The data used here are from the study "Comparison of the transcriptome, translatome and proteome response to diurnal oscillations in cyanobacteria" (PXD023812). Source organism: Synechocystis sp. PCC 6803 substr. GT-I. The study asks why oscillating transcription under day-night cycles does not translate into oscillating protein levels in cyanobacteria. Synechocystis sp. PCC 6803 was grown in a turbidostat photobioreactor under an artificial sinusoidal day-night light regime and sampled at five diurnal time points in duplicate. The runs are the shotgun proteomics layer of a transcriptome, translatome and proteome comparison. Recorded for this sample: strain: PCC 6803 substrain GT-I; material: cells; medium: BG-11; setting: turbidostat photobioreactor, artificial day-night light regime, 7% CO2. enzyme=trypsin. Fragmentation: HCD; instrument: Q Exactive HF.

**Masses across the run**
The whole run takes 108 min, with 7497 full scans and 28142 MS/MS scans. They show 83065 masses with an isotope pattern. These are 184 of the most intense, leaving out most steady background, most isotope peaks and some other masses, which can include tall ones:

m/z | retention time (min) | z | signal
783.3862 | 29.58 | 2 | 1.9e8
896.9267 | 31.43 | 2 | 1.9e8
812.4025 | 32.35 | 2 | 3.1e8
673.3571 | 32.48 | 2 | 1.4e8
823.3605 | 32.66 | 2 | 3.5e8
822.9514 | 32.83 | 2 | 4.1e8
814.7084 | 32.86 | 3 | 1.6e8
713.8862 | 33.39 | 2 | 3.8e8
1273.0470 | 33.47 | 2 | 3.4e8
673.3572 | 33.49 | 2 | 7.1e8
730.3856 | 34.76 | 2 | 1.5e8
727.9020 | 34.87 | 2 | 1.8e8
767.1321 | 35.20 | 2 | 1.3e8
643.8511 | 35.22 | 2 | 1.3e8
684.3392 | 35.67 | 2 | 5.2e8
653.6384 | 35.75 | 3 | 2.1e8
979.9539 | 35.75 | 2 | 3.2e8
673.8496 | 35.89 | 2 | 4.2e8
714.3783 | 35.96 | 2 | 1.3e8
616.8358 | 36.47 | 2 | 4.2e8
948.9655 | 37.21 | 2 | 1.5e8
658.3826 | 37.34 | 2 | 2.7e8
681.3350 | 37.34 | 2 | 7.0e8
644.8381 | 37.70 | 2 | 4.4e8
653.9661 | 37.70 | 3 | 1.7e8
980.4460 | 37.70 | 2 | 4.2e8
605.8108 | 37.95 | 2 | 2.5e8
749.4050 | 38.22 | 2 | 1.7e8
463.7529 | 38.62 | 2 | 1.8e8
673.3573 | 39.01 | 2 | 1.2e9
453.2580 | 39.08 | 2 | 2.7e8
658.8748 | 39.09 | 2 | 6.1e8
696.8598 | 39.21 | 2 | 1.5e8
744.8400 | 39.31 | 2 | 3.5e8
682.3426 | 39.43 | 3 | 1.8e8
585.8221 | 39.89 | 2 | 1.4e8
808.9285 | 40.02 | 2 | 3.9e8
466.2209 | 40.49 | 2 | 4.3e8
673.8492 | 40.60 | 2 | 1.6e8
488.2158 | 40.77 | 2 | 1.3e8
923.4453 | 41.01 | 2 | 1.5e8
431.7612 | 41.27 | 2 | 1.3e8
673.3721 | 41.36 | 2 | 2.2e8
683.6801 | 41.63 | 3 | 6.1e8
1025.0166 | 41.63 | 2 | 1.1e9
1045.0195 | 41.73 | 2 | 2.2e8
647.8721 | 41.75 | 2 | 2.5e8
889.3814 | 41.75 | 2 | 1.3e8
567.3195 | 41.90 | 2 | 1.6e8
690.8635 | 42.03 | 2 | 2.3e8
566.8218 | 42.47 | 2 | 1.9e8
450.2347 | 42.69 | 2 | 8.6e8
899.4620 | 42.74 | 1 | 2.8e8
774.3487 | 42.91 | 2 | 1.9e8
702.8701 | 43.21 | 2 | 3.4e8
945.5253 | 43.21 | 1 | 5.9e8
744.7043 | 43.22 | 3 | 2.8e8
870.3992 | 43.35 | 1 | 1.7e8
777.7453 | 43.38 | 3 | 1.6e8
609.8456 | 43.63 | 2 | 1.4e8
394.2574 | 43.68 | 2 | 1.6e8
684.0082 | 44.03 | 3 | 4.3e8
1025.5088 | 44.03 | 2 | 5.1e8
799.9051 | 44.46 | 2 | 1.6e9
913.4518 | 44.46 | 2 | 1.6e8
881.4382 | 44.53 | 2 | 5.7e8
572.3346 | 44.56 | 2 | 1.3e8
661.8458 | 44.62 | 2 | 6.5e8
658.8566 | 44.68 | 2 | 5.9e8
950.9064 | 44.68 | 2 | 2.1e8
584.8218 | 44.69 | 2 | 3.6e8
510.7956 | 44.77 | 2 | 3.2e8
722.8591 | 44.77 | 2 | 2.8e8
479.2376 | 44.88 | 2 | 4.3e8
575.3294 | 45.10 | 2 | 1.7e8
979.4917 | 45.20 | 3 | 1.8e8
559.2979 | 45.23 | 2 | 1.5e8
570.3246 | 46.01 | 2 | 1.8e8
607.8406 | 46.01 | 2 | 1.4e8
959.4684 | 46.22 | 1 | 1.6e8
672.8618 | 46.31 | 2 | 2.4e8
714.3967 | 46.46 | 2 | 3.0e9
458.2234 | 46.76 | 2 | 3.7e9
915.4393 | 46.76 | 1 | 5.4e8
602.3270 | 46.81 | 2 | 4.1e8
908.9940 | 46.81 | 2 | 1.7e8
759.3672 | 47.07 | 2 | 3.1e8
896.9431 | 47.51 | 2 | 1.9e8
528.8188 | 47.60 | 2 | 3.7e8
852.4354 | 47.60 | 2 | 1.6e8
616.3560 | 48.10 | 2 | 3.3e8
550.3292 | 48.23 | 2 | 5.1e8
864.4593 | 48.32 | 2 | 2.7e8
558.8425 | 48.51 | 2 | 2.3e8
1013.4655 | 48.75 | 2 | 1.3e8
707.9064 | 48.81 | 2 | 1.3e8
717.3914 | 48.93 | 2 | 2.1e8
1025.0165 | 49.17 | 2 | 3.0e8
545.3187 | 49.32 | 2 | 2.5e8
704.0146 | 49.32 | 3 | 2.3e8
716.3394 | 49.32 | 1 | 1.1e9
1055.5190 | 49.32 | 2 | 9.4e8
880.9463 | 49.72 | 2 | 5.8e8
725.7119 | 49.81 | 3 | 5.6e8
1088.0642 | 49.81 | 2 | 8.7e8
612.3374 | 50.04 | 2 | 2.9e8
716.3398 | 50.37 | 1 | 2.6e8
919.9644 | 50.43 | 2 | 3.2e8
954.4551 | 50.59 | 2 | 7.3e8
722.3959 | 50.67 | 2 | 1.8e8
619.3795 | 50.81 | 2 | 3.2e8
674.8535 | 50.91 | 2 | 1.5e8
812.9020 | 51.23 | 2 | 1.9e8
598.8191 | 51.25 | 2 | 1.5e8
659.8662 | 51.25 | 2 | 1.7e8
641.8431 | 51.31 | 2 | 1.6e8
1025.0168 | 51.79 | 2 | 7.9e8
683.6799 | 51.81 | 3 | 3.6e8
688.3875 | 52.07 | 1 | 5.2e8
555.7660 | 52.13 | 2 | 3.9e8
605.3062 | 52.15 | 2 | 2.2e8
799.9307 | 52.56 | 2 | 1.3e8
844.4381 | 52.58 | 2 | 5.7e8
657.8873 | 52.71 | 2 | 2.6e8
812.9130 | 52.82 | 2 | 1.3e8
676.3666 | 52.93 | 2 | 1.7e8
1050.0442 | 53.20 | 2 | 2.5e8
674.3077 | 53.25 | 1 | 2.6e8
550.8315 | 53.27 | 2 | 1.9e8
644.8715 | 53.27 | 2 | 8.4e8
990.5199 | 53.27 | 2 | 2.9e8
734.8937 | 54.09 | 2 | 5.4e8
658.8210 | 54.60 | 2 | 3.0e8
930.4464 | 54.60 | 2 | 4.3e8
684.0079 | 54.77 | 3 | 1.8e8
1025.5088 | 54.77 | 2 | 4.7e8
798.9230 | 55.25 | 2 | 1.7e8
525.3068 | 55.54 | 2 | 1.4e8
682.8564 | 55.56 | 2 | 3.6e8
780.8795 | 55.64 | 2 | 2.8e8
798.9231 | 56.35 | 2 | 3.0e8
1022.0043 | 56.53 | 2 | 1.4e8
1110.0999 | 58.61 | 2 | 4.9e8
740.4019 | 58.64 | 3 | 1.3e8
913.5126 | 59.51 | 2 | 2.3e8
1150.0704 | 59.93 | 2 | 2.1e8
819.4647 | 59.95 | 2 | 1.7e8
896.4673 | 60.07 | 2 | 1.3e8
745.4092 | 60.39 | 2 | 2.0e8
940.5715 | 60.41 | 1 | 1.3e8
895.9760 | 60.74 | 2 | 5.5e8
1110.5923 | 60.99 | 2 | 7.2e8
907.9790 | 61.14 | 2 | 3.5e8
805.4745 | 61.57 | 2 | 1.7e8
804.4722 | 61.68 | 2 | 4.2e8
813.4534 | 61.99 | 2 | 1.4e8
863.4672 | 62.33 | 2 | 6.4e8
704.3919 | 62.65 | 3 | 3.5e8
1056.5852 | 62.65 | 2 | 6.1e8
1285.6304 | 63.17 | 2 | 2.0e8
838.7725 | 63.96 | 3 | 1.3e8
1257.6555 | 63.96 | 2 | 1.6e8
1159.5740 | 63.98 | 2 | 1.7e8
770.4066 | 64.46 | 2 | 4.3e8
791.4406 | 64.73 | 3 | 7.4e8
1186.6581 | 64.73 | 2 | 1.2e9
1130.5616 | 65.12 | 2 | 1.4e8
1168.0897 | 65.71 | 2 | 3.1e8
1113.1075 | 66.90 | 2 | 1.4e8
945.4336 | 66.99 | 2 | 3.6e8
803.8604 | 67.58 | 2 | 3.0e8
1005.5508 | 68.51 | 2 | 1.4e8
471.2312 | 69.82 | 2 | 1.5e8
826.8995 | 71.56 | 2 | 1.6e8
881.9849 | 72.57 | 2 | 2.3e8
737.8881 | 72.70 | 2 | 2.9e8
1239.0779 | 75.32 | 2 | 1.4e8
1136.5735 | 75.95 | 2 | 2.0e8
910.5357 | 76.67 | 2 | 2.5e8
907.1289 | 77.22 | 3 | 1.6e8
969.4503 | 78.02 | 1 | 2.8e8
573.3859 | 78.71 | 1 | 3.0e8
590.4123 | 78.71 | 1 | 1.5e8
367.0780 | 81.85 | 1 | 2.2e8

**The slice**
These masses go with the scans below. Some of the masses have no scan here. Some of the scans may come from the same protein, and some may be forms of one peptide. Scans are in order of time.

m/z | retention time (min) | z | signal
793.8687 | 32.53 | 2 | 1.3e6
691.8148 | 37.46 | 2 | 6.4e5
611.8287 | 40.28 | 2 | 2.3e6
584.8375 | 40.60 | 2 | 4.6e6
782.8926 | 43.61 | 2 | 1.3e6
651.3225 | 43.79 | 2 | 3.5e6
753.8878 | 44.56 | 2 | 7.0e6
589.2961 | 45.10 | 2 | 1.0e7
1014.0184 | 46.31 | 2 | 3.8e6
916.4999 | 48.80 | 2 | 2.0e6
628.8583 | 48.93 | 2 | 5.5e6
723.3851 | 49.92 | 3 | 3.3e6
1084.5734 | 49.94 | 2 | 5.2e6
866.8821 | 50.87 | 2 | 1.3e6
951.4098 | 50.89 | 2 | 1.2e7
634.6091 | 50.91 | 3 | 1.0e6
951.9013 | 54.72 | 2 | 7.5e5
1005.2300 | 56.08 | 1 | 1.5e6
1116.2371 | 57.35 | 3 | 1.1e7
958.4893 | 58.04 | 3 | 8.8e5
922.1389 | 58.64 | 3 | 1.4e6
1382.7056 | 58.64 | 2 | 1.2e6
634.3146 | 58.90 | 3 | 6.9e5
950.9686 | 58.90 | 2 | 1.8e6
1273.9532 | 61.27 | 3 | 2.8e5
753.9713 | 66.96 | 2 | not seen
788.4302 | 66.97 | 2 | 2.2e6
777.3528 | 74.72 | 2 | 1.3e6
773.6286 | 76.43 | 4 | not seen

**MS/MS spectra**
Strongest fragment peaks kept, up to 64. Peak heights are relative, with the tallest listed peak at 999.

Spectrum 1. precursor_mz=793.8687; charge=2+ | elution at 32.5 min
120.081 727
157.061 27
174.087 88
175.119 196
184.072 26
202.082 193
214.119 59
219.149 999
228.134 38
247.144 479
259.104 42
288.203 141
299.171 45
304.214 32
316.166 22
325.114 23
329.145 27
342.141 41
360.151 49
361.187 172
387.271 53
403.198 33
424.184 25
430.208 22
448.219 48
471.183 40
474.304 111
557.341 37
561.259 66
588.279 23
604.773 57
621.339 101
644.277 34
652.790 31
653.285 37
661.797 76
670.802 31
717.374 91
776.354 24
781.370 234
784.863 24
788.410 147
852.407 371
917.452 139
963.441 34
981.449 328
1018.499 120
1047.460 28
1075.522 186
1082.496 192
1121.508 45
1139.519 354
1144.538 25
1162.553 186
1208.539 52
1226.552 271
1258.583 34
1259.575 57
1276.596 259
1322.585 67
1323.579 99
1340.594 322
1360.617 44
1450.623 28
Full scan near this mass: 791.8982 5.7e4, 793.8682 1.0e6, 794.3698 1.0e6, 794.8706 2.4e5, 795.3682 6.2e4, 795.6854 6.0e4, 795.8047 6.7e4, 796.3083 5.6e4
Peak labels: y1 +R 175.119, y2 +L 288.203, y3 +V 387.271, y4 +S 474.304, y5 +M[Oxidation] 621.339, y6 +C[Carbamidomethyl] 781.370, y7 +A 852.407, y8 +E 981.449, y9 +T 1082.496, y10 +G 1139.519, y11 +S 1226.552, y12 +N 1340.594, y12 2+ 670.802, b2 +FV 247.144, b3 +N 361.187, b4 +S 448.219, y5-CH4SO 557.341, y6-CH4SO 717.374, y7-CH4SO 788.410, y8-CH4SO 917.452, y8-H2O 963.441, y9-CH4SO 1018.499, y10-CH4SO 1075.522, y10-H2O 1121.508, y10-H2O 2+ 561.259, y11-CH4SO 1162.553, y11-H2O 1208.539, y11-H2O 2+ 604.773, y12-CH4SO 1276.596, y12-H2O 1322.585, y12-H2O 2+ 661.797, b4-H2O 430.208, b6-H2O 588.279, a2 219.149, precursor-H2O 2+ 784.863, NS-CO internal 174.087, NS-H2O internal 184.072, NS internal 202.082, VN internal 214.119, NSG internal 259.104, NSGT internal 360.151, F immonium 120.081, y12-H2O M+1 1323.579
Peptide candidates:
#1 FVNSGTEAC[Carbamidomethyl]M[Oxidation]SVLR [very high]

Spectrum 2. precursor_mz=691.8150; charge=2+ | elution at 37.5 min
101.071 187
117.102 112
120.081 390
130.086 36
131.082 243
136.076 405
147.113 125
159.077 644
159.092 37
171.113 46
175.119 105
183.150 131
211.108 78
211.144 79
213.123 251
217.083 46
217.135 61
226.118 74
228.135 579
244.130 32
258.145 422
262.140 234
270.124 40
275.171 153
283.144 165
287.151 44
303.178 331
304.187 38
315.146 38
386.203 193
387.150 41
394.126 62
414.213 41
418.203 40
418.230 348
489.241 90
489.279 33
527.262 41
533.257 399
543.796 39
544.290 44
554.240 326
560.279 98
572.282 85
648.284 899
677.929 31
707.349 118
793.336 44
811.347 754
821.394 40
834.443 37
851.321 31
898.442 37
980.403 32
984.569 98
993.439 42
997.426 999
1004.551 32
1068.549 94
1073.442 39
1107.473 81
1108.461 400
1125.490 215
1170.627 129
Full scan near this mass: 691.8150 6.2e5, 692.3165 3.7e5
Peak labels: y1 +K 147.113, y2 +D 262.140, y4 +GV 418.230, y5 +D 533.257, y6 +N[Deamidated] 648.284, y7 +Y 811.347, y8 +W 997.426, y9 +Q 1125.490, b2 +SA 159.077, b3 +V 258.145, b4 +Q 386.203, b5 +W 572.282, y1-NH3 130.086, y2-H2O 244.130, y7-H2O 793.336, y8-NH3 980.403, y9-H2O 1107.473, y9-NH3 1108.461, y9-H2O 2+ 554.240, a2 131.082, a5 544.290, AV internal 171.113, VQ internal 228.135, QW-CO internal 287.151, QW internal 315.146, N[Deamidated]DGV internal 387.150, YN[Deamidated]D internal 394.126, VQW internal 414.213, Q immonium 101.071, Y immonium 136.076, W immonium 159.092
Peptide candidates:
#1 SAVQWYN[Deamidated]DGVDK [very high]

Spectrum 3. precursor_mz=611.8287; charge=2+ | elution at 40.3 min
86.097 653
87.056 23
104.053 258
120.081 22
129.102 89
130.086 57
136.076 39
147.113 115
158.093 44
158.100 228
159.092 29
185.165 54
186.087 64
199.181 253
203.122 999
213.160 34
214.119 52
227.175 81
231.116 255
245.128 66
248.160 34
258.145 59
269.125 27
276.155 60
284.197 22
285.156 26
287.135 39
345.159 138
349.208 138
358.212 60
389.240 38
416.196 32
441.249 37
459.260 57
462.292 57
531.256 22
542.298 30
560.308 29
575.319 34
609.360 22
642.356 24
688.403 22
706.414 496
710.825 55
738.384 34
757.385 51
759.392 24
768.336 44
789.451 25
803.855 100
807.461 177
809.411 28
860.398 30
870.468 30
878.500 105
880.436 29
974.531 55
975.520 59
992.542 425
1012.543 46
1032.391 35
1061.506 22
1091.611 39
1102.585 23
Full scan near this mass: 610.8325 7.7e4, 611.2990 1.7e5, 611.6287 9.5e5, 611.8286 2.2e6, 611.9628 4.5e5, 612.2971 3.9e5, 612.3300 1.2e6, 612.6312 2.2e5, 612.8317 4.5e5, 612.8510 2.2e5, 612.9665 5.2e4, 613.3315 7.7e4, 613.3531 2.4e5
Peak labels: y1 +K 147.113, y2 +T 248.160, y3 +T 349.208, y4 +I 462.292, y5 +F 609.360, y6 +P 706.414, y7 +T 807.461, y8 +A 878.500, y9 +N 992.542, y10 +V 1091.611, b2 +MV 231.116, b3 +N 345.159, b4 +A 416.196, y1-H2O 129.102, y1-NH3 130.086, y6-H2O 688.403, y7-H2O 789.451, y9-H2O 974.531, y9-NH3 975.520, a2 203.122, NA-CO internal 158.093, NA internal 186.087, VN internal 214.119, PF internal 245.128, NAT-H2O internal 269.125, VNA internal 285.156, NAT internal 287.135, PFI internal 358.212, TPFI internal 459.260, PFITT internal 560.308, L/I immonium 86.097, N immonium 87.056, M immonium 104.053, F immonium 120.081
Peptide candidates:
#1 MVNATPFITTK [very high]
Another precursor seems to contribute: ILADTEEDHAYWLEK/3 at m/z 611.63, with b2 227.175, y2 276.155, y3 389.240, y4 575.319, y5 738.384, y8 1061.506

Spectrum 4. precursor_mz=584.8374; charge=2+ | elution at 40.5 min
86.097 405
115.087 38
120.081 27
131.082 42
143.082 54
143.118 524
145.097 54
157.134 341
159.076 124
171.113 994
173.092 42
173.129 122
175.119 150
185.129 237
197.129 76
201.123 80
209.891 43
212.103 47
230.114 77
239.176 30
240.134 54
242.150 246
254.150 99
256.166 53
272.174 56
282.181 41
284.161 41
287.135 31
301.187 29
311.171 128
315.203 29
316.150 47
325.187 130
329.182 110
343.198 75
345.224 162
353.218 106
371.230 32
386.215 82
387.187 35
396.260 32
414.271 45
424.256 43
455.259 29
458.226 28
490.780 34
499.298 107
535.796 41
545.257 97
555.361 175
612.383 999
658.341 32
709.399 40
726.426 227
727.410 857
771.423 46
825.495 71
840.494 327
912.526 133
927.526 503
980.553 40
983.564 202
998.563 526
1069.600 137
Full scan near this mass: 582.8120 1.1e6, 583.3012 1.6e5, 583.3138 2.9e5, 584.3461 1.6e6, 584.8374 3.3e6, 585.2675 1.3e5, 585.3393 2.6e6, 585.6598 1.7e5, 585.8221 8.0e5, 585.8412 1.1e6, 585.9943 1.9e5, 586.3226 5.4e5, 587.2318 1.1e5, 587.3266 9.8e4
Peak labels: y1 +R 175.119, y3 +GI 345.224, y5 +PI 555.361, y6 +G 612.383, y7 +D 727.410, y8 +L 840.494, y9 +S 927.526, y10 +A 998.563, y11 +A 1069.600, b2 +VA 171.113, b3 +A 242.150, b4 +S 329.182, y7-H2O 709.399, y9-H2O 2+ 455.259, y10-H2O 980.553, y10-H2O 2+ 490.780, b4-H2O 311.171, b5-H2O 424.256, a2 143.118, a4 301.187, AA-CO internal 115.087, AS-CO internal 131.082, AA internal 143.082, AS internal 159.076, SL-CO internal 173.129, SL internal 201.123, AAS-H2O internal 212.103, AAS internal 230.114, SLD internal 316.150, GPIG internal 325.187, AASL internal 343.198, ASLD internal 387.187, L/I immonium 86.097
Peptide candidates:
#1 VAASLDGPIGIR [very high]

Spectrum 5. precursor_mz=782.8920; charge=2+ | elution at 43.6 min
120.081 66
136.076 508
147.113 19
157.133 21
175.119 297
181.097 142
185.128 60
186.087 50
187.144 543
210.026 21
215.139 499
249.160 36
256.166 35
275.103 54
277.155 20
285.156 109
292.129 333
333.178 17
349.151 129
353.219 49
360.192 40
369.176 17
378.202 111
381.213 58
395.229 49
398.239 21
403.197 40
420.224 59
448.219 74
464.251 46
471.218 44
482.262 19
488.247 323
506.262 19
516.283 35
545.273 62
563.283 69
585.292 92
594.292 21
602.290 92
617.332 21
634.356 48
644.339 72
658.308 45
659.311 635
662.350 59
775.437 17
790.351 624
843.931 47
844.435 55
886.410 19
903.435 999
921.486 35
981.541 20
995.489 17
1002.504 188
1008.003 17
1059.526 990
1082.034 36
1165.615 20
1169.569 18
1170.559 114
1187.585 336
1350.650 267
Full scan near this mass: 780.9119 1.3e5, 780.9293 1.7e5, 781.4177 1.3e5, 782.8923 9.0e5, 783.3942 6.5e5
Peak labels: y1 +R 175.119, y4 +PTD 488.247, y5 +N 602.290, y6 +G 659.311, y7 +M 790.351, y8 +L 903.435, y9 +V 1002.504, y10 +G 1059.526, y11 +Q 1187.585, y11 2+ 594.292, y12 +Y 1350.650, b2 +TL 215.139, b3 +Y 378.202, b4 +Q 506.262, b5 +G 563.283, b6 +V 662.350, b7 +L 775.437, y4-NH3 471.218, y8-NH3 886.410, y11-H2O 1169.569, y11-NH3 1170.559, y11-H2O 2+ 585.292, b3-H2O 360.192, b5-H2O 545.273, b6-H2O 644.339, a2 187.144, a6 634.356, QG internal 186.087, LY-CO internal 249.160, LY internal 277.155, QGV internal 285.156, YQ internal 292.129, YQG internal 349.151, QGVL internal 398.239, YQGV internal 448.219, Y immonium 136.076
Peptide candidates:
#1 TLYQGVLMGNPTDR [very high]

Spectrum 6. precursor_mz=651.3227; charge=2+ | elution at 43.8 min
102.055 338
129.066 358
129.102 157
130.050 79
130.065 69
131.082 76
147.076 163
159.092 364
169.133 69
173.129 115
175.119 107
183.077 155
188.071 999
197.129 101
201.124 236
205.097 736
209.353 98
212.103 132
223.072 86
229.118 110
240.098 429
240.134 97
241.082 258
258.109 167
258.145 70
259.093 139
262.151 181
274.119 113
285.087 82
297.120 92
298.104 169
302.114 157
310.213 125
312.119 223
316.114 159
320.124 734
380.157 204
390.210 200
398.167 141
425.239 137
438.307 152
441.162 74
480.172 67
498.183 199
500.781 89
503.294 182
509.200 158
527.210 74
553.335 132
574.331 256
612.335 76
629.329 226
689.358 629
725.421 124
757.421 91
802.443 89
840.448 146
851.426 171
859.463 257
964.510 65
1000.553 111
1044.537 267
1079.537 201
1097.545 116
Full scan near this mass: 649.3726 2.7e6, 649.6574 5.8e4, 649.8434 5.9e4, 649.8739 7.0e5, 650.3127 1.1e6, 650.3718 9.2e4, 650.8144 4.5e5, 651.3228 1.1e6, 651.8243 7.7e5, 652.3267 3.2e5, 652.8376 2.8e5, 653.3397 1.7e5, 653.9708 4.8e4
Peak labels: y1 +W 205.097, y2 +D 320.124, y5 +PVL 629.329, y6 +K 757.421, y9 +GTE 1044.537, b2 +EQ 258.109, b10 1097.545, y2-H2O 302.114, b2-H2O 240.098, b2-NH3 241.082, b3-H2O 297.120, b3-NH3 298.104, b4-H2O 398.167, b5-H2O 527.210, b8-H2O 851.426, b9-H2O 964.510, b10-H2O 1079.537, a1 102.055, PVL internal 310.213, PVLD internal 425.239, KPVL internal 438.307, W immonium 159.092
Peptide candidates:
#1 EQGTEKPVLDW [very high]

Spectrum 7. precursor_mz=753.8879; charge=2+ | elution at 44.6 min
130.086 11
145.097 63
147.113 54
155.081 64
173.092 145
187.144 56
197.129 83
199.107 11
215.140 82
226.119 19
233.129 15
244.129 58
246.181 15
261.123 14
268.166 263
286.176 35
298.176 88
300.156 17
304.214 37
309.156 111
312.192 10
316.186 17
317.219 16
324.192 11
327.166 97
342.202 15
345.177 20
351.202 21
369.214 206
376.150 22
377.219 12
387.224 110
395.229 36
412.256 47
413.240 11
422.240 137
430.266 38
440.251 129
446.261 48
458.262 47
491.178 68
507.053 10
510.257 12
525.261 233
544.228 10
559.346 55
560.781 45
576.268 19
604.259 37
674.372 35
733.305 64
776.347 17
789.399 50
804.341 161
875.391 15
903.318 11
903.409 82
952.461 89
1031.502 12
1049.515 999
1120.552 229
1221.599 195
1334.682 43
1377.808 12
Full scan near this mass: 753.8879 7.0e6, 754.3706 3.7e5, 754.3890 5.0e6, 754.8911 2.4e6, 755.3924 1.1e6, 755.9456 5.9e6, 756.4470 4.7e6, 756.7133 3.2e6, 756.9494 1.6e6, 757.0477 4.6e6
Peak labels: y1 +K 147.113, y2 +V 246.181, y3 +A 317.219, y4 +E 446.261, y5 +L 559.346, y6 +D 674.372, y7 +N[Deamidated] 789.399, y8 +Y 952.461, y9 +P 1049.515, y9 2+ 525.261, y10 +A 1120.552, y10 2+ 560.781, y11 +T 1221.599, y12 +L 1334.682, b2 +AT 173.092, b3 +L 286.176, b4 +T 387.224, b5 +A 458.262, y1-NH3 130.086, y9-H2O 1031.502, b2-H2O 155.081, b3-H2O 268.166, b4-H2O 369.214, b5-H2O 440.251, a2 145.097, a5 430.266, TL-CO internal 187.144, TL-H2O internal 197.129, TL internal 215.140, PY-CO internal 233.129, PY internal 261.123, TLT-H2O internal 298.176, EAV internal 300.156, TLT internal 316.186, PYN[Deamidated] internal 376.150, LEAV internal 413.240, PYN[Deamidated]D internal 491.178, PYN[Deamidated]DL internal 604.259, PYN[Deamidated]DLE internal 733.305
Peptide candidates:
#1 ATLTAPYN[Deamidated]DLEAVK [very high]

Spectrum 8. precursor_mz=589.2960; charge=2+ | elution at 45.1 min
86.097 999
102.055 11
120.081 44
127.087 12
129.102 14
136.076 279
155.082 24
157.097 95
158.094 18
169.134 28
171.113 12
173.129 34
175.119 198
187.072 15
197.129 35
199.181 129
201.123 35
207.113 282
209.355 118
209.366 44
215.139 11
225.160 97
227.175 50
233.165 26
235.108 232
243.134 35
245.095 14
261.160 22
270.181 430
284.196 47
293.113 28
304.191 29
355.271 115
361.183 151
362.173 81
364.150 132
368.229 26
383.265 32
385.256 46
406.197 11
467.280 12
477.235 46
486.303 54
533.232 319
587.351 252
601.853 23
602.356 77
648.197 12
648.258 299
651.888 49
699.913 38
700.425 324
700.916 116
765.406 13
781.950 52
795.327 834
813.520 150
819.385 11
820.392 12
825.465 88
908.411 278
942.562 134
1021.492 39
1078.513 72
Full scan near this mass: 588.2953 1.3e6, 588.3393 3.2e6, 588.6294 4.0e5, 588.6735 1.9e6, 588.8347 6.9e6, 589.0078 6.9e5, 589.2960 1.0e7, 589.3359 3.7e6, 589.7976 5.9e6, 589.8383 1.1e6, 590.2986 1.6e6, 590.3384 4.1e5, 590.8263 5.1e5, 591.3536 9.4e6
Peak labels: y1 +R 175.119, y3 +AD 361.183, y5 +GD 533.232, y6 +D 648.258, y7 +F 795.327, y8 +I 908.411, y9 +L 1021.492, y10 +G 1078.513, b2 +VG 157.097, b3 +L 270.181, b4 +I 383.265, y1-NH3 158.094, a2 129.102, a4 355.271, GL internal 171.113, DA internal 187.072, LI-CO internal 199.181, LI internal 227.175, IF-CO internal 233.165, IF internal 261.160, GLI internal 284.196, L/I immonium 86.097, F immonium 120.081
Peptide candidates:
#1 VGLIFDGDADR [very high]
Another precursor seems to contribute: AYELITTPLR/2 at m/z 588.83, with b2 235.108, b3 364.150, y3 385.256, b4 477.235, y4 486.303, y5 587.351, y7 813.520, y8 942.562

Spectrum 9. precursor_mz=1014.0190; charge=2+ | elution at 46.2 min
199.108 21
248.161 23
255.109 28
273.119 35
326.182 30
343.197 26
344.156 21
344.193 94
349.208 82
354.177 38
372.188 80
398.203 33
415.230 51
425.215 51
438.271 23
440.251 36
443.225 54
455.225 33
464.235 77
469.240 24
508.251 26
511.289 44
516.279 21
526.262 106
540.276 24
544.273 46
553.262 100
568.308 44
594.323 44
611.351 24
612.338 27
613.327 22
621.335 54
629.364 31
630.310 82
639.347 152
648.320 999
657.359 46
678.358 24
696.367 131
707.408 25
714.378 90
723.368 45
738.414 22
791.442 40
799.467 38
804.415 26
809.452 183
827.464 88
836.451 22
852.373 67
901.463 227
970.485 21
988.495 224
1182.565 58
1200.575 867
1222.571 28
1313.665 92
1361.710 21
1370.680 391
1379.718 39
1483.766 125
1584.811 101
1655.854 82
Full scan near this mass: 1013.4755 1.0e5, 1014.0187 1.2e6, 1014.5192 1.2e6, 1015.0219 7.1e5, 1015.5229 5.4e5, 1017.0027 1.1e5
Peak labels: y2 +TK 248.161, y3 +T 349.208, y4 +N[Deamidated] 464.235, y6 +PS 648.320, y8 +GV 804.415, y9 +P 901.463, y10 +S 988.495, y12 +PD 1200.575, y13 +L 1313.665, y14 +G 1370.680, y15 +L 1483.766, y16 +T 1584.811, y17 +A 1655.854, b4 273.119, b5 +V 372.188, b6 +A 443.225, b7 +T 544.273, b8 +L 657.359, b9 +G 714.378, b10 +L 827.464, b16 1379.718, y6-H2O 630.310, y10-H2O 970.485, y12-H2O 1182.565, b4-H2O 255.109, b5-H2O 354.177, b6-H2O 425.215, b7-H2O 526.262, b8-H2O 639.347, b9-H2O 696.367, b10-H2O 809.452, b16-H2O 1361.710, a5 344.193, a6 415.230, a7 516.279, a8 629.364, a10 799.467, ATLG internal 343.197, PDSPGV internal 553.262
Peptide candidates:
#1 AGSGVATLGLPDSPGVPSN[Deamidated]TTK [very high]

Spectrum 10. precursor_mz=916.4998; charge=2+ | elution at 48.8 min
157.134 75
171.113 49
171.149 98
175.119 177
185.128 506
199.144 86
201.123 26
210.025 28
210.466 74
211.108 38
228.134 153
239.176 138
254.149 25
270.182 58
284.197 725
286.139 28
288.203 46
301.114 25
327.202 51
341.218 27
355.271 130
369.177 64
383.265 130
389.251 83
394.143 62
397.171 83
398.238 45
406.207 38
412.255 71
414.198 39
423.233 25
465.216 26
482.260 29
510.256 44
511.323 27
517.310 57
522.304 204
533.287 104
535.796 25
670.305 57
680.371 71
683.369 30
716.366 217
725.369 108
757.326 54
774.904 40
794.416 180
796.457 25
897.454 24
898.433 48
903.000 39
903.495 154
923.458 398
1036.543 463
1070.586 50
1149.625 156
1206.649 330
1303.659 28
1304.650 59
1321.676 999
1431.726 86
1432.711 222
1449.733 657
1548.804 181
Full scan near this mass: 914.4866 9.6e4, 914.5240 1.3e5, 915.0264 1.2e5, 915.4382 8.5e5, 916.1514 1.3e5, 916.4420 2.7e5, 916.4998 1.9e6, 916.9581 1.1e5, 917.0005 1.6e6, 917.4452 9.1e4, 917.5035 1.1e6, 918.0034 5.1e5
Peak labels: y1 +R 175.119, y2 +L 288.203, y3 +T 389.251, y4 +Q 517.310, y5 +Y 680.371, y6 +N 794.416, y7 +E 923.458, y8 +I 1036.543, y9 +I 1149.625, y10 +G 1206.649, y11 +N[Deamidated] 1321.676, y12 +Q 1449.733, y12 2+ 725.369, y13 +V 1548.804, y13 2+ 774.904, b2 +IA 185.128, b3 +V 284.197, b4 +V 383.265, b5 +Q 511.323, b7 +N[Deamidated]G 683.369, b8 +I 796.457, y8-NH3 2+ 510.256, y11-H2O 1303.659, y11-NH3 1304.650, y12-H2O 1431.726, y12-NH3 1432.711, y12-H2O 2+ 716.366, a2 157.134, a4 355.271, AV internal 171.113, VV-CO internal 171.149, VV internal 199.144, VQ internal 228.134, AVV internal 270.182, N[Deamidated]GI internal 286.139, QN[Deamidated]G internal 301.114, VVQ internal 327.202, AVVQ internal 398.238, QN[Deamidated]GI internal 414.198
Peptide candidates:
#1 IAVVQN[Deamidated]GIIENYQTLR [very high]

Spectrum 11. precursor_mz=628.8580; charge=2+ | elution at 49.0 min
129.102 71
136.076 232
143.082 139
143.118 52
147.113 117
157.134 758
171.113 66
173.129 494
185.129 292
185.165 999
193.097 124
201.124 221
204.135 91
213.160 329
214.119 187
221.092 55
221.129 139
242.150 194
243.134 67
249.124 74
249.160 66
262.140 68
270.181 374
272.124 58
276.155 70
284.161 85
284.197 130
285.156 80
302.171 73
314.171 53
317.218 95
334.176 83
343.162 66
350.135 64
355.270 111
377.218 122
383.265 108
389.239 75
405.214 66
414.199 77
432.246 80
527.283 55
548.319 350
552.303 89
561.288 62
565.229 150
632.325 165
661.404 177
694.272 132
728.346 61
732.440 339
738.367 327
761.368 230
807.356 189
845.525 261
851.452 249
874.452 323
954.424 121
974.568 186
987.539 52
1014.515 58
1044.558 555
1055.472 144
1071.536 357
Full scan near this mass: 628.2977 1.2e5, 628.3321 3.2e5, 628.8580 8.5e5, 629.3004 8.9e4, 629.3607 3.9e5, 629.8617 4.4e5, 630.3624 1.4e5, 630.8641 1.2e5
Peak labels: y1 +K 147.113, y2 +G 204.135, y3 +I 317.218, y4 +D 432.246, y5 +E 561.288, y6 +A 632.325, y7 +E 761.368, y8 +L 874.452, y9 +L 987.539, y10 +G 1044.558, b2 +VI 213.160, b3 +G 270.181, b4 +L 383.265, y1-H2O 129.102, a2 185.165, a4 355.270, IGL internal 284.197, LEA internal 314.171
Peptide candidates:
#1 VIGLLEAEDIGK [very high]
Another precursor seems to contribute: ALGYLGEYLEK/2 at m/z 628.33, with b2 185.129, b3 242.150, y2 276.155, y3 389.239, b4 405.214, y4 552.303, y6 738.367, y7 851.452, y8 1014.515, y9 1071.536

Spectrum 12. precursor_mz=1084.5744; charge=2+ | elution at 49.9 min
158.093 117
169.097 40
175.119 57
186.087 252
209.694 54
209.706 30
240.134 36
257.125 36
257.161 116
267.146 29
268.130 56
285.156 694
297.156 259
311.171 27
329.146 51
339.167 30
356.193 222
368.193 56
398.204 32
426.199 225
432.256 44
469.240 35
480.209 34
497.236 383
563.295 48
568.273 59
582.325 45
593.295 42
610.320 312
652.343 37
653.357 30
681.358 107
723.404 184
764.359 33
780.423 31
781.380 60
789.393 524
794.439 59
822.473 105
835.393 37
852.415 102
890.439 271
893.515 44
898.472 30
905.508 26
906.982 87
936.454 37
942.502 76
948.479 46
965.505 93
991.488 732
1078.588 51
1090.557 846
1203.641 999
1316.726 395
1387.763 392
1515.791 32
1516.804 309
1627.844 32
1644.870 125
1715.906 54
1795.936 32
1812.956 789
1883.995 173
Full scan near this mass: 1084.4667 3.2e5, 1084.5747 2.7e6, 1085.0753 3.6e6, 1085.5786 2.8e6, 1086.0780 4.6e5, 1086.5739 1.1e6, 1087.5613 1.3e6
Peak labels: y1 +R 175.119, y4 +SAV 432.256, y5 +M 563.295, y7 +PE 789.393, y8 +T 890.439, y9 +T 991.488, y10 +V 1090.557, y11 +I 1203.641, y12 +I 1316.726, y13 +A 1387.763, y14 +E 1516.804, y15 +Q 1644.870, y16 +A 1715.906, y17 +P 1812.956, y17 2+ 906.982, y18 +A 1883.995, y18 2+ 942.502, b2 +NA 186.087, b3 +V 285.156, b4 +A 356.193, b7 +PAQ 652.343, b8 +E 781.380, b9 +A 852.415, b10 +I 965.505, b11 +I 1078.588, y15-NH3 1627.844, y17-NH3 1795.936, y17-NH3 2+ 898.472, b3-H2O 267.146, b3-NH3 268.130, b4-NH3 339.167, b8-NH3 764.359, b9-NH3 835.393, b10-NH3 948.479, a2 158.093, a3 257.161, AP internal 169.097, APA internal 240.134, PAQ internal 297.156, AQE internal 329.146, APAQ internal 368.193, PAQE internal 426.199, PAQEA internal 497.236, PAQEAI internal 610.320
Peptide candidates:
#1 NAVAPAQEAIIVTTPEMSAVR [very high]

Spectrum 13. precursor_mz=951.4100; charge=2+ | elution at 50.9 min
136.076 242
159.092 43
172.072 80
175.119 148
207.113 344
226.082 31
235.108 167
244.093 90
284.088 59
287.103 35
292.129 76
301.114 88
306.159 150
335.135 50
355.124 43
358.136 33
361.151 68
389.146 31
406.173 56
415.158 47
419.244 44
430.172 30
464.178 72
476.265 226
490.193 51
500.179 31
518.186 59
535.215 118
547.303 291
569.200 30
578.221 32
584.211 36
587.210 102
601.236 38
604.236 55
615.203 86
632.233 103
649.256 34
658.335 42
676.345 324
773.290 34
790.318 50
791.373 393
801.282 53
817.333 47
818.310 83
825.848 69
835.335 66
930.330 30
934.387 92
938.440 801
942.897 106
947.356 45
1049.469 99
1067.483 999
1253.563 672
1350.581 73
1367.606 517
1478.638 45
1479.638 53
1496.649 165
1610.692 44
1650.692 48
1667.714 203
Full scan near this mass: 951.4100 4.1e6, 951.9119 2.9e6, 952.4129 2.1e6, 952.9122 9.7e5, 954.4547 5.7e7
Peak labels: y1 +R 175.119, y2 +M 306.159, y3 +L 419.244, y4 +G 476.265, y5 +A 547.303, y6 +E 676.345, y7 +D 791.373, y8 +F 938.440, y9 +E 1067.483, y10 +W 1253.563, y11 +N 1367.606, y12 +E 1496.649, y13 +N 1610.692, y14 +G 1667.714, b2 +AY 235.108, b3 +G 292.129, b4 +N 406.173, b5 +E 535.215, b6 +N 649.256, b7 +W 835.335, y6-H2O 658.335, y9-H2O 1049.469, y11-NH3 1350.581, y12-H2O 1478.638, y14-NH3 1650.692, y14-NH3 2+ 825.848, b4-NH3 389.146, b5-NH3 518.186, b6-NH3 632.233, b7-H2O 817.333, b7-NH3 818.310, b8-NH3 947.356, a2 207.113, precursor-NH3 2+ 942.897, GN internal 172.072, NE-H2O internal 226.082, NE internal 244.093, GNE internal 301.114, YGN internal 335.135, NEN internal 358.136, GNEN internal 415.158, ENW internal 430.172, YGNE internal 464.178, WEFD internal 578.221, Y immonium 136.076, W immonium 159.092, y12-H2O M+1 1479.638
Peptide candidates:
#1 AYGNENWEFDEAGLMR [very high]

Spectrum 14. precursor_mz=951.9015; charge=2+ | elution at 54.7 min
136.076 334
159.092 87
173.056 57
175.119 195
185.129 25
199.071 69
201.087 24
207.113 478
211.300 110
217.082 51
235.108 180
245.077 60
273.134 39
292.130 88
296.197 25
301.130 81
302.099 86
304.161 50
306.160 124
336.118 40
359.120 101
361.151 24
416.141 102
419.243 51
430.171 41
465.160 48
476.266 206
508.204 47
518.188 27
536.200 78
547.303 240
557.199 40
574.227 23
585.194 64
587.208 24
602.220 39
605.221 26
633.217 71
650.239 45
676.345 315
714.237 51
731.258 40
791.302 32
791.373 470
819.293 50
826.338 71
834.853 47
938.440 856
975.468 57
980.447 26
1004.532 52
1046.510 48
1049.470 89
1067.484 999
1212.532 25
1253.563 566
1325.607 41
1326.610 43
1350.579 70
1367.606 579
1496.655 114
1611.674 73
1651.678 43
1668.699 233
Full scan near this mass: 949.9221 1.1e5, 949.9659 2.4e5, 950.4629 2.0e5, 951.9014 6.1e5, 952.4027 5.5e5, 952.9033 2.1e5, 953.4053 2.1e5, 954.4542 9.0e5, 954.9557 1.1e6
Against scan 13, the neutral mass is about 0.98 Da heavier. The peaks in common include that scan's y5, y6, y7, y8, y9, y10, y11 and y12. Shifted by that mass: scan 13's b5 to 536.200, b6 to 650.239, y13 to 1611.674, y14 to 1668.699.
Peak labels: y1 +R 175.119, y2 +M 306.160, y3 +L 419.243, y4 +G 476.266, y5 +A 547.303, y6 +E 676.345, y7 +D 791.373, y8 +F 938.440, y9 +E 1067.484, y10 +W 1253.563, y11 +N 1367.606, y12 +E 1496.655, y13 +N[Deamidated] 1611.674, y14 +G 1668.699, y14 2+ 834.853, b2 +AY 235.108, b3 +G 292.130, b5 +N[Deamidated]E 536.200, b6 +N 650.239, y9-H2O 1049.470, y11-NH3 1350.579, y14-NH3 1651.678, y14-NH3 2+ 826.338, b5-H2O 518.188, b6-NH3 633.217, b7-NH3 819.293, a2 207.113, a5 508.204, GN[Deamidated] internal 173.056, EA internal 201.087, N[Deamidated]E-CO internal 217.082, N[Deamidated]E internal 245.077, NW-CO internal 273.134, NW internal 301.130, GN[Deamidated]E internal 302.099, YGN[Deamidated] internal 336.118, N[Deamidated]EN internal 359.120, GN[Deamidated]EN internal 416.141, ENW internal 430.171, YGN[Deamidated]E internal 465.160, Y immonium 136.076, W immonium 159.092
Peptide candidates:
#1 AYGN[Deamidated]ENWEFDEAGLMR [very high]

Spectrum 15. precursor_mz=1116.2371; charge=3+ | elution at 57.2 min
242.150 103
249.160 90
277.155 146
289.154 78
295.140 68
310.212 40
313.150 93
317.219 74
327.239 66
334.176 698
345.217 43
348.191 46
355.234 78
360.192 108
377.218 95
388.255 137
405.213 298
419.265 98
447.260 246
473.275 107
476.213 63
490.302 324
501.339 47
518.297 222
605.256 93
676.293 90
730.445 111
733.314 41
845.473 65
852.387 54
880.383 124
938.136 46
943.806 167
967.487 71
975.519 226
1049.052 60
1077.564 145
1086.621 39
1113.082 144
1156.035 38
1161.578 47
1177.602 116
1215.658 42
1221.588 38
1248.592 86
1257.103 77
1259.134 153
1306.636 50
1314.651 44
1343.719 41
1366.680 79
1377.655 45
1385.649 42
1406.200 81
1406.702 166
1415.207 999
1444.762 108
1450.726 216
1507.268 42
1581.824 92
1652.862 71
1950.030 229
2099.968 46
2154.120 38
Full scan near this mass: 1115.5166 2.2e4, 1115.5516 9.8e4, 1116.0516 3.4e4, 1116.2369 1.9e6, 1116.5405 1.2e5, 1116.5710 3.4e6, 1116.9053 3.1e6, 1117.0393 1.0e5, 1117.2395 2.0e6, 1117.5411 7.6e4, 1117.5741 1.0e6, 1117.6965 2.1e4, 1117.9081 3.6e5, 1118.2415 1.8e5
Peak labels: y3 +VAK 317.219, y4 +A 388.255, y5 +I 501.339, y7 +QT 730.445, y8 +D 845.473, y10 +QI 1086.621, y11 +E 1215.658, y12 +Q 1343.719, y13 +T 1444.762, y14 +H 1581.824, y15 +A 1652.862, y18 +PSL 1950.030, y18 2+ 975.519, y19 2+ +F 1049.052, y20 +G 2154.120, y20 2+ 1077.564, y21 2+ +A 1113.082, y22 2+ +E 1177.602, y23 2+ +Y 1259.134, y25 2+ +SQ 1366.680, y26 2+ +P 1415.207, y27 2+ +A 1450.726, y28 2+ +L 1507.268, b3 +GIY 334.176, b4 +L 447.260, b5 +A 518.297, y24-NH3 2+ 1314.651, y26-H2O 2+ 1406.200, y26-NH3 2+ 1406.702, a4 419.265, a5 490.302, QI internal 242.150, IY-CO internal 249.160, IY internal 277.155, PSQ-H2O internal 295.140, PSQ internal 313.150, YLA internal 348.191, IAVA internal 355.234, PSQY internal 476.213, PSQYE internal 605.256, PSQYEA internal 676.293
Peptide candidates:
#1 GIYLAPSQYEAGFPSLAHTQEQIDQTIAVAK [very high]

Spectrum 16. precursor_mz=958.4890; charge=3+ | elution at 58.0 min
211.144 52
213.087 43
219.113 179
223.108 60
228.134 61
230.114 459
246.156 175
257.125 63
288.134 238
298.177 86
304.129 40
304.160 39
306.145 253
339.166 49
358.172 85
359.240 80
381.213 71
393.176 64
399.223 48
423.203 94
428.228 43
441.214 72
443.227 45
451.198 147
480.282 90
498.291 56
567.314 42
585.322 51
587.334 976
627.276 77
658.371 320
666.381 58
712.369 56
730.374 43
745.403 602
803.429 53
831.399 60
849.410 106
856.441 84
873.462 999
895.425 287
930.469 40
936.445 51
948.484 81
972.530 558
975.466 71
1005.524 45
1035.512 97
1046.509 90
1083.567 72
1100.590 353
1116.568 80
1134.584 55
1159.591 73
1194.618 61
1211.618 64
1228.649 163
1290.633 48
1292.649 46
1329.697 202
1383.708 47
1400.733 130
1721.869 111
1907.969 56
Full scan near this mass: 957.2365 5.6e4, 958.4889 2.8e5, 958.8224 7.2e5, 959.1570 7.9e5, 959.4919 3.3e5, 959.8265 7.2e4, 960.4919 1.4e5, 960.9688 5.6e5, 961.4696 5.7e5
Peak labels: y2 +AR 246.156, y3 +L 359.240, y5 +PM 587.334, y6 +A 658.371, y7 +S 745.403, y8 +Q 873.462, y9 +V 972.530, y10 +Q 1100.590, y11 +Q 1228.649, y12 +T 1329.697, y13 +A 1400.733, y16 +GTY 1721.869, y18 +SV 1907.969, b2 +AF 219.113, b3 +S 306.145, y8-NH3 856.441, y8-H2O 2+ 428.228, y10-NH3 1083.567, y11-NH3 1211.618, y13-NH3 1383.708, y23-NH3 2+ 1194.618, b3-H2O 288.134, b4-H2O 451.198, b8-H2O 849.410, b9-H2O 948.484, b10-H2O 1035.512, b11-H2O 1134.584, b13-H2O 1292.649, PL internal 211.144, QV internal 228.134, TQ internal 230.114, QQ internal 257.125, PLS internal 298.177, TQQ internal 358.172, GTYA internal 393.176, PLST internal 399.223, QVQS internal 443.227, PLSTV internal 498.291, PLSTVS internal 585.322
Peptide candidates:
#1 AFSYPLSTVSVGTYATQQVQSAPMLAR [very high]

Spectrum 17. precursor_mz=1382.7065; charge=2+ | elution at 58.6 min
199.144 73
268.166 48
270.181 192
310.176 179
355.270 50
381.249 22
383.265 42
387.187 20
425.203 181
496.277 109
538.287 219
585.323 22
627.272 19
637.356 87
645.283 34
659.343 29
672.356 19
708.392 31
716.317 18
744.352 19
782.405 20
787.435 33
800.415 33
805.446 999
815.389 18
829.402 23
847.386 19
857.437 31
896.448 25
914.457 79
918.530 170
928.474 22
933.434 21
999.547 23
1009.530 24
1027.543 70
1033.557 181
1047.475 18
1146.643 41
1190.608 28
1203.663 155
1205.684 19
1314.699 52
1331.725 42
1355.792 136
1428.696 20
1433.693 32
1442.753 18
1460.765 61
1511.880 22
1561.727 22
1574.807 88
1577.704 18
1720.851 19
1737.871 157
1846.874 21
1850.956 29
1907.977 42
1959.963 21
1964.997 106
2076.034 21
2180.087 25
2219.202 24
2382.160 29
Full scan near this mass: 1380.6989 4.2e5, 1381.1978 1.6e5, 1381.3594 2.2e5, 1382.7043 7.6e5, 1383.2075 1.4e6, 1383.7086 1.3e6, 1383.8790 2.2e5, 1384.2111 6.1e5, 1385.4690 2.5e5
Peak labels: y2 +YK 310.176, y3 +D 425.203, y4 +I 538.287, y5 +V 637.356, y6 +A 708.392, y7 +P 805.446, y8 +I 918.530, y9 +D 1033.557, y10 +I 1146.643, y11 +G 1203.663, y12 +Q 1331.725, y13 +E 1460.765, y14 +N 1574.807, y15 +Y 1737.871, y16 +I 1850.956, y17 +G 1907.977, y18 +G 1964.997, y20 +SQ 2180.087, y22 +SD 2382.160, b2 +VV 199.144, b3 +A 270.181, b4 +I 383.265, b6 +SD 585.323, b7 +S 672.356, b8 +Q 800.415, b9 +G 857.437, b10 +G 914.457, b11 +I 1027.543, b12 +Y 1190.608, b14 +NE 1433.693, b18 1846.874, b19 +I 1959.963, y7-H2O 787.435, y12-NH3 1314.699, y13-H2O 1442.753, y15-NH3 1720.851, y19-NH3 2076.034, b8-H2O 782.405, b10-H2O 896.448, b11-H2O 1009.530, a4 355.270, a11 999.547, PAV internal 268.166, IPAV internal 381.249, AISD internal 387.187, PAVID internal 496.277, PAVIDY internal 659.343
Peptide candidates:
#1 VVAISDSQGGIYNEQGIDIPAVIDYK [very high]

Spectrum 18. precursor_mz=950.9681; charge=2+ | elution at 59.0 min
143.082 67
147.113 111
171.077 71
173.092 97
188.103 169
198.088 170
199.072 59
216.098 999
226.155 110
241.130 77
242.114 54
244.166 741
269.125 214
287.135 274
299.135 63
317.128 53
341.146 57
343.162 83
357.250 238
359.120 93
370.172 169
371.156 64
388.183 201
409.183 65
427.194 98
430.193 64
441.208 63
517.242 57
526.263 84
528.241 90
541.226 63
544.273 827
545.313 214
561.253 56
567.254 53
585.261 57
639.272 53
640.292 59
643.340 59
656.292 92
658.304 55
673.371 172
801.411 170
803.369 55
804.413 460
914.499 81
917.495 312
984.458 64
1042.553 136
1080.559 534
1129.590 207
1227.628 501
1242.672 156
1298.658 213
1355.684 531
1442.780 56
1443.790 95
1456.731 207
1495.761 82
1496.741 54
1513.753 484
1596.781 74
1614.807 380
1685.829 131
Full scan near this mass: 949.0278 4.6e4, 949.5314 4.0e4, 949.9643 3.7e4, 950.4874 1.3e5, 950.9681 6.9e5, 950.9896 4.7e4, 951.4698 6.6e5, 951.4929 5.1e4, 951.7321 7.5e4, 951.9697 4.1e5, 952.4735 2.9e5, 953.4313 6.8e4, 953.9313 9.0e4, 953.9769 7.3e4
Peak labels: y1 +K 147.113, y2 +P 244.166, y3 +L 357.250, y5 +GM 545.313, y6 +Q 673.371, y7 +M 804.413, y8 +I 917.495, y9 +Y 1080.559, y10 +F 1227.628, y11 +A 1298.658, y12 +G 1355.684, y13 +T 1456.731, y14 +G 1513.753, y15 +T 1614.807, y16 +A 1685.829, b2 +NT 216.098, b3 +A 287.135, b4 +T 388.183, y2-H2O 226.155, y14-NH3 1496.741, y15-H2O 1596.781, b2-H2O 198.088, b2-NH3 199.072, b3-H2O 269.125, b4-H2O 370.172, b4-NH3 371.156, b5-H2O 427.194, b6-H2O 528.241, b7-H2O 585.261, b9-H2O 803.369, a2 188.103, TA internal 173.092, MQG internal 317.128
Peptide candidates:
#1 NTATGTGAFYIMQGMLPK [very high]

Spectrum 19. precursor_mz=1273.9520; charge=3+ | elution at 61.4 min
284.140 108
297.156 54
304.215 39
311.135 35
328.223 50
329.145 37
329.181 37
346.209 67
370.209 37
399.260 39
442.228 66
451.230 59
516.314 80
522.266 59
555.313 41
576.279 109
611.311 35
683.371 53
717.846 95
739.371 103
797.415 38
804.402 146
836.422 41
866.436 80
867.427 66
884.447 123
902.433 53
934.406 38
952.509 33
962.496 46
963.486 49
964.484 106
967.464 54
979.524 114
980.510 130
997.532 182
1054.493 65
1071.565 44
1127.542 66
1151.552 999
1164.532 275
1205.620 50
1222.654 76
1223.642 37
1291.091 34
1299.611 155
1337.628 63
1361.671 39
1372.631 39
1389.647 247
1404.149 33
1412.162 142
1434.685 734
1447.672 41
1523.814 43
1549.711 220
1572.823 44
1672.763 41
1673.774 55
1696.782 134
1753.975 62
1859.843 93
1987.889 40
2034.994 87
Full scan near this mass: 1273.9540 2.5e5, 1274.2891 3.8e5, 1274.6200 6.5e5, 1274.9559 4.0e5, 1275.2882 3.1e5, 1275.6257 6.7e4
Peak labels: y3 +QAK 346.209, y5 +GL 516.314, y7 +C[Carbamidomethyl]Q 804.402, y8 +Y 967.464, y9 +S 1054.493, y10 +P 1151.552, y10 2+ 576.279, y11 +W 1337.628, y12 +P 1434.685, y12 2+ 717.846, y13 +D 1549.711, y14 +F 1696.782, y15 +Y 1859.843, y16 +Q 1987.889, y23 2+ 1299.611, y25 2+ +PQ 1412.162, b4 442.228, b5 +L 555.313, b6 +Q 683.371, b7 +N 797.415, b8 +S 884.447, b9 +L 997.532, y3-NH3 329.181, y23-NH3 2+ 1291.091, b8-H2O 866.436, b8-NH3 867.427, b9-H2O 979.524, b9-NH3 980.510, b11-NH3 1205.620, PW internal 284.140, PQA internal 297.156, EAQ-H2O internal 311.135, EAQ internal 329.145, QLQ internal 370.209, PQPQ internal 451.230, PQPQA internal 522.266
Peptide candidates:
#1 IEAQLQNSLPQPQAGGSLQYFDPWPSYC[Carbamidomethyl]QGLQAK [very high]

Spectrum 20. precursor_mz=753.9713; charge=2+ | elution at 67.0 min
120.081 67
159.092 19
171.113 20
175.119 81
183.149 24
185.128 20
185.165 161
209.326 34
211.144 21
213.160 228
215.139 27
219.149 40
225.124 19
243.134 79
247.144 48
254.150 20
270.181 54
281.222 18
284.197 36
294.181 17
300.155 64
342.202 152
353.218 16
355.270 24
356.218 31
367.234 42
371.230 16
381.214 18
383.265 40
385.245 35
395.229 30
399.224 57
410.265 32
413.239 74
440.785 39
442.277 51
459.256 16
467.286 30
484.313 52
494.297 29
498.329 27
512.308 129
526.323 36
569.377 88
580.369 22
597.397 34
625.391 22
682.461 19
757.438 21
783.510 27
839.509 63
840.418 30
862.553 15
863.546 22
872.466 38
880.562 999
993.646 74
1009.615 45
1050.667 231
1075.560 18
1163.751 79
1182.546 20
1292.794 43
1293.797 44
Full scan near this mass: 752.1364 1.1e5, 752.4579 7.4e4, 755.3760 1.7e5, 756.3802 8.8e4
Peak labels: y1 +R 175.119, y7 839.509, y9 +GL 1009.615, b2 +IA 185.128, b4 +LS 385.245, b5 +L 498.329, b4-H2O 367.234
Peptide candidates:
#1 IALSLGLPLNNLLR [high]

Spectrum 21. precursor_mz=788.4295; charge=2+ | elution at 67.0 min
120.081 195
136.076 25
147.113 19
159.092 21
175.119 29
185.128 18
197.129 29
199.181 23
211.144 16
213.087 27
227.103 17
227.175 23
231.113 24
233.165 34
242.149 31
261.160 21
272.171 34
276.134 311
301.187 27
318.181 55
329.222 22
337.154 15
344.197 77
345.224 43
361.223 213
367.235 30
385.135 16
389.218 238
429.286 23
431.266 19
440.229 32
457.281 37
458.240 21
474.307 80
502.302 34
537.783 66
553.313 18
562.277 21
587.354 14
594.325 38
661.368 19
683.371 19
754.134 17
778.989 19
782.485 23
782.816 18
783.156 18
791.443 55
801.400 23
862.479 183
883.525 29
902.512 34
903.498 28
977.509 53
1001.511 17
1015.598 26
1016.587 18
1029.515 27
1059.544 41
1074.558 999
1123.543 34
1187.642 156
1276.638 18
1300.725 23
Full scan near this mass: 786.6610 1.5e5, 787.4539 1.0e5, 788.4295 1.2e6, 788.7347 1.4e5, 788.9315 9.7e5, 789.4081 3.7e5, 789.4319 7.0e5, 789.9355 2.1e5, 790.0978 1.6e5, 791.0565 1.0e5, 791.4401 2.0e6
Peak labels: y1 +R 175.119, y3 +GL 345.224, y5 +LE 587.354, y7 +GF 791.443, y8 +A 862.479, y9 +D 977.509, y10 +P 1074.558, y10 2+ 537.783, y11 +L 1187.642, y11 2+ 594.325, y12 +I 1300.725, b3 +AGF 276.134, b4 +I 389.218, b5 +L 502.302, a4 361.223, a5 474.307, IL-CO internal 199.181, LP internal 211.144, PD internal 213.087, IL internal 227.175, FI-CO internal 233.165, FI internal 261.160, GFI internal 318.181, GFIL internal 431.266, F immonium 120.081
Peptide candidates:
#1 AGFILPDAGFLEGLR [very high]

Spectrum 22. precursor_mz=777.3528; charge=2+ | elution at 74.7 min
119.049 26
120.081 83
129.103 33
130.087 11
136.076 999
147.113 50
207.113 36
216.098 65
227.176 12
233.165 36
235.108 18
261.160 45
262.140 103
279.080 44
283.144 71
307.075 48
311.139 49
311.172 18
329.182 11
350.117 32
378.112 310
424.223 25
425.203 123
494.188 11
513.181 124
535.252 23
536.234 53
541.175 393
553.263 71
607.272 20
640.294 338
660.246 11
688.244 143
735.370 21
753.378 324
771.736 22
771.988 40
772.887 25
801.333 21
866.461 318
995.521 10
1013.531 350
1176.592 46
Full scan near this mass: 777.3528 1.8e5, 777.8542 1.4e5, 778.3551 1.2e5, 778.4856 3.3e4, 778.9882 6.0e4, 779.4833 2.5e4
Peak labels: y1 +K 147.113, y2 +D 262.140, y3 +Y 425.203, y4 +Q 553.263, y5 +S 640.294, y6 +L 753.378, y7 +L 866.461, y8 +F 1013.531, y9 +Y 1176.592, b2 +C[Pyro-carbamidomethyl]Y 307.075, b3 +A 378.112, b4 +Y 541.175, b5 +F 688.244, b6 +L 801.333, y1-H2O 129.103, y1-NH3 130.087, y4-H2O 535.252, y4-NH3 536.234, y6-H2O 735.370, y8-H2O 995.521, a2 279.080, a3 350.117, a4 513.181, a5 660.246, YA-CO internal 207.113, SQ internal 216.098, LL internal 227.176, FL-CO internal 233.165, YA internal 235.108, FL internal 261.160, YF-CO internal 283.144, YF internal 311.139, LSQ-H2O internal 311.172, LSQ internal 329.182, YFL internal 424.223, SQYD internal 494.188, F immonium 120.081, Y immonium 136.076
Peptide candidates:
#1 C[Pyro-carbamidomethyl]YAYFLLSQYDK [moderate]

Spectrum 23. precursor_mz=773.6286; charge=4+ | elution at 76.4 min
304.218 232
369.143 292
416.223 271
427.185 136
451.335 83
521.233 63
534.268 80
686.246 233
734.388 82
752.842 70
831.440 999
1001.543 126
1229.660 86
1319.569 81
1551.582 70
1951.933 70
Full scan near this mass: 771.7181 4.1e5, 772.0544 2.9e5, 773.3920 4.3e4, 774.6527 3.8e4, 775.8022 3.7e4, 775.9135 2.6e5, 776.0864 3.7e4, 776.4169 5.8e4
Peak labels: y4 534.268, y6 +SI 734.388, y7 +P 831.440, y7 2+ 416.223, y9 +AV 1001.543, y11 +ID 1229.660, b6 521.233, b13 1319.569
Peptide candidates:
#1 GTSFGAPC[Carbamidomethyl]AQENVLAEMVIDAVPSIEMVR [high]

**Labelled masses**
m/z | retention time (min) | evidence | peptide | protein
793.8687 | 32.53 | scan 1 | FVNSGTEAC[Carbamidomethyl]M[Oxidation]SVLR | hemL
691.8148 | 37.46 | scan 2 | SAVQWYN[Deamidated]DGVDK | mom72
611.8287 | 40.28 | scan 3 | MVNATPFITTK | hemL
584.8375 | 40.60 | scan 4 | VAASLDGPIGIR | Slr0769 protein (Q55604)
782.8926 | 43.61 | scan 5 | TLYQGVLMGNPTDR | Slr1431 protein (P74540)
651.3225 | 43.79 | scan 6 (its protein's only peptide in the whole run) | EQGTEKPVLDW | Ssr2781 protein (P74669) (rests on one peptide)
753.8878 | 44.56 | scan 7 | ATLTAPYN[Deamidated]DLEAVK | hemL
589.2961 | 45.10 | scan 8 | VGLIFDGDADR | Slr1334 protein (P74027)
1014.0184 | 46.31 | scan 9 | AGSGVATLGLPDSPGVPSN[Deamidated]TTK | hemL
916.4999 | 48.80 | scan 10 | IAVVQN[Deamidated]GIIENYQTLR | glmS
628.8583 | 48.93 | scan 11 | VIGLLEAEDIGK | minD
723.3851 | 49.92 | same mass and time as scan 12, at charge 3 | NAVAPAQEAIIVTTPEMSAVR | minD
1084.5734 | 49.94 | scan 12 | NAVAPAQEAIIVTTPEMSAVR | minD
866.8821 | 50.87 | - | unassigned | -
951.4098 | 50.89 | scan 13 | AYGNENWEFDEAGLMR | Sll0781 protein (Q55953)
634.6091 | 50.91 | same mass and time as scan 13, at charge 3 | AYGNENWEFDEAGLMR | Sll0781 protein (Q55953)
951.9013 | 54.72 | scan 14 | AYGN[Deamidated]ENWEFDEAGLMR | Sll0781 protein (Q55953)
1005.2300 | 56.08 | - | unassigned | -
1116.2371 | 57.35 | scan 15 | GIYLAPSQYEAGFPSLAHTQEQIDQTIAVAK | hemL
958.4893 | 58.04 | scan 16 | AFSYPLSTVSVGTYATQQVQSAPMLAR | Slr1431 protein (P74540)
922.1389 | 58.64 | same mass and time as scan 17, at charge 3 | VVAISDSQGGIYNEQGIDIPAVIDYK | gdhA
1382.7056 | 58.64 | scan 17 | VVAISDSQGGIYNEQGIDIPAVIDYK | gdhA
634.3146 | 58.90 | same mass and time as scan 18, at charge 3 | NTATGTGAFYIMQGMLPK | gdhA
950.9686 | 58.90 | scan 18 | NTATGTGAFYIMQGMLPK | gdhA
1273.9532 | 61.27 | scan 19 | IEAQLQNSLPQPQAGGSLQYFDPWPSYC[Carbamidomethyl]QGLQAK | Slr1334 protein (P74027)
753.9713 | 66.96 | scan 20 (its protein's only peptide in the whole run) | IALSLGLPLNNLLR | Slr1077 protein (P72912) (rests on one peptide)
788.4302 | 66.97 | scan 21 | AGFILPDAGFLEGLR | hemL
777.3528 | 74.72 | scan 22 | C[Pyro-carbamidomethyl]YAYFLLSQYDK (uncertain) | mom72, if the peptide is right
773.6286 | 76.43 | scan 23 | GTSFGAPC[Carbamidomethyl]AQENVLAEMVIDAVPSIEMVR | hemL

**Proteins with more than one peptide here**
- Scans 1, 3, 7, 9, 15, 21 and 23: 7 peptides of Glutamate-1-semialdehyde 2,1-aminomutase (hemL, Q55665). These scans cover residues 1-11, 90-132, 161-196, 218-232 and 397-427 of its 433 residues.
- Scans 5 and 16: 2 peptides of Slr1431 protein (slr1431, P74540). These scans cover residues 98-111 and 310-336 of its 475 residues.
- Scans 8 and 19: 2 peptides of Slr1334 protein (slr1334, P74027). These scans cover residues 137-170 and 251-261 of its 490 residues.
- Scans 11 and 12: 2 peptides of Septum site-determining protein MinD (minD, Q55900). These scans cover residues 130-150 and 155-166 of its 266 residues.
- Scans 17 and 18: 2 peptides of NADP-specific glutamate dehydrogenase (gdhA, P54386). These scans cover residues 185-202 and 235-260 of its 428 residues.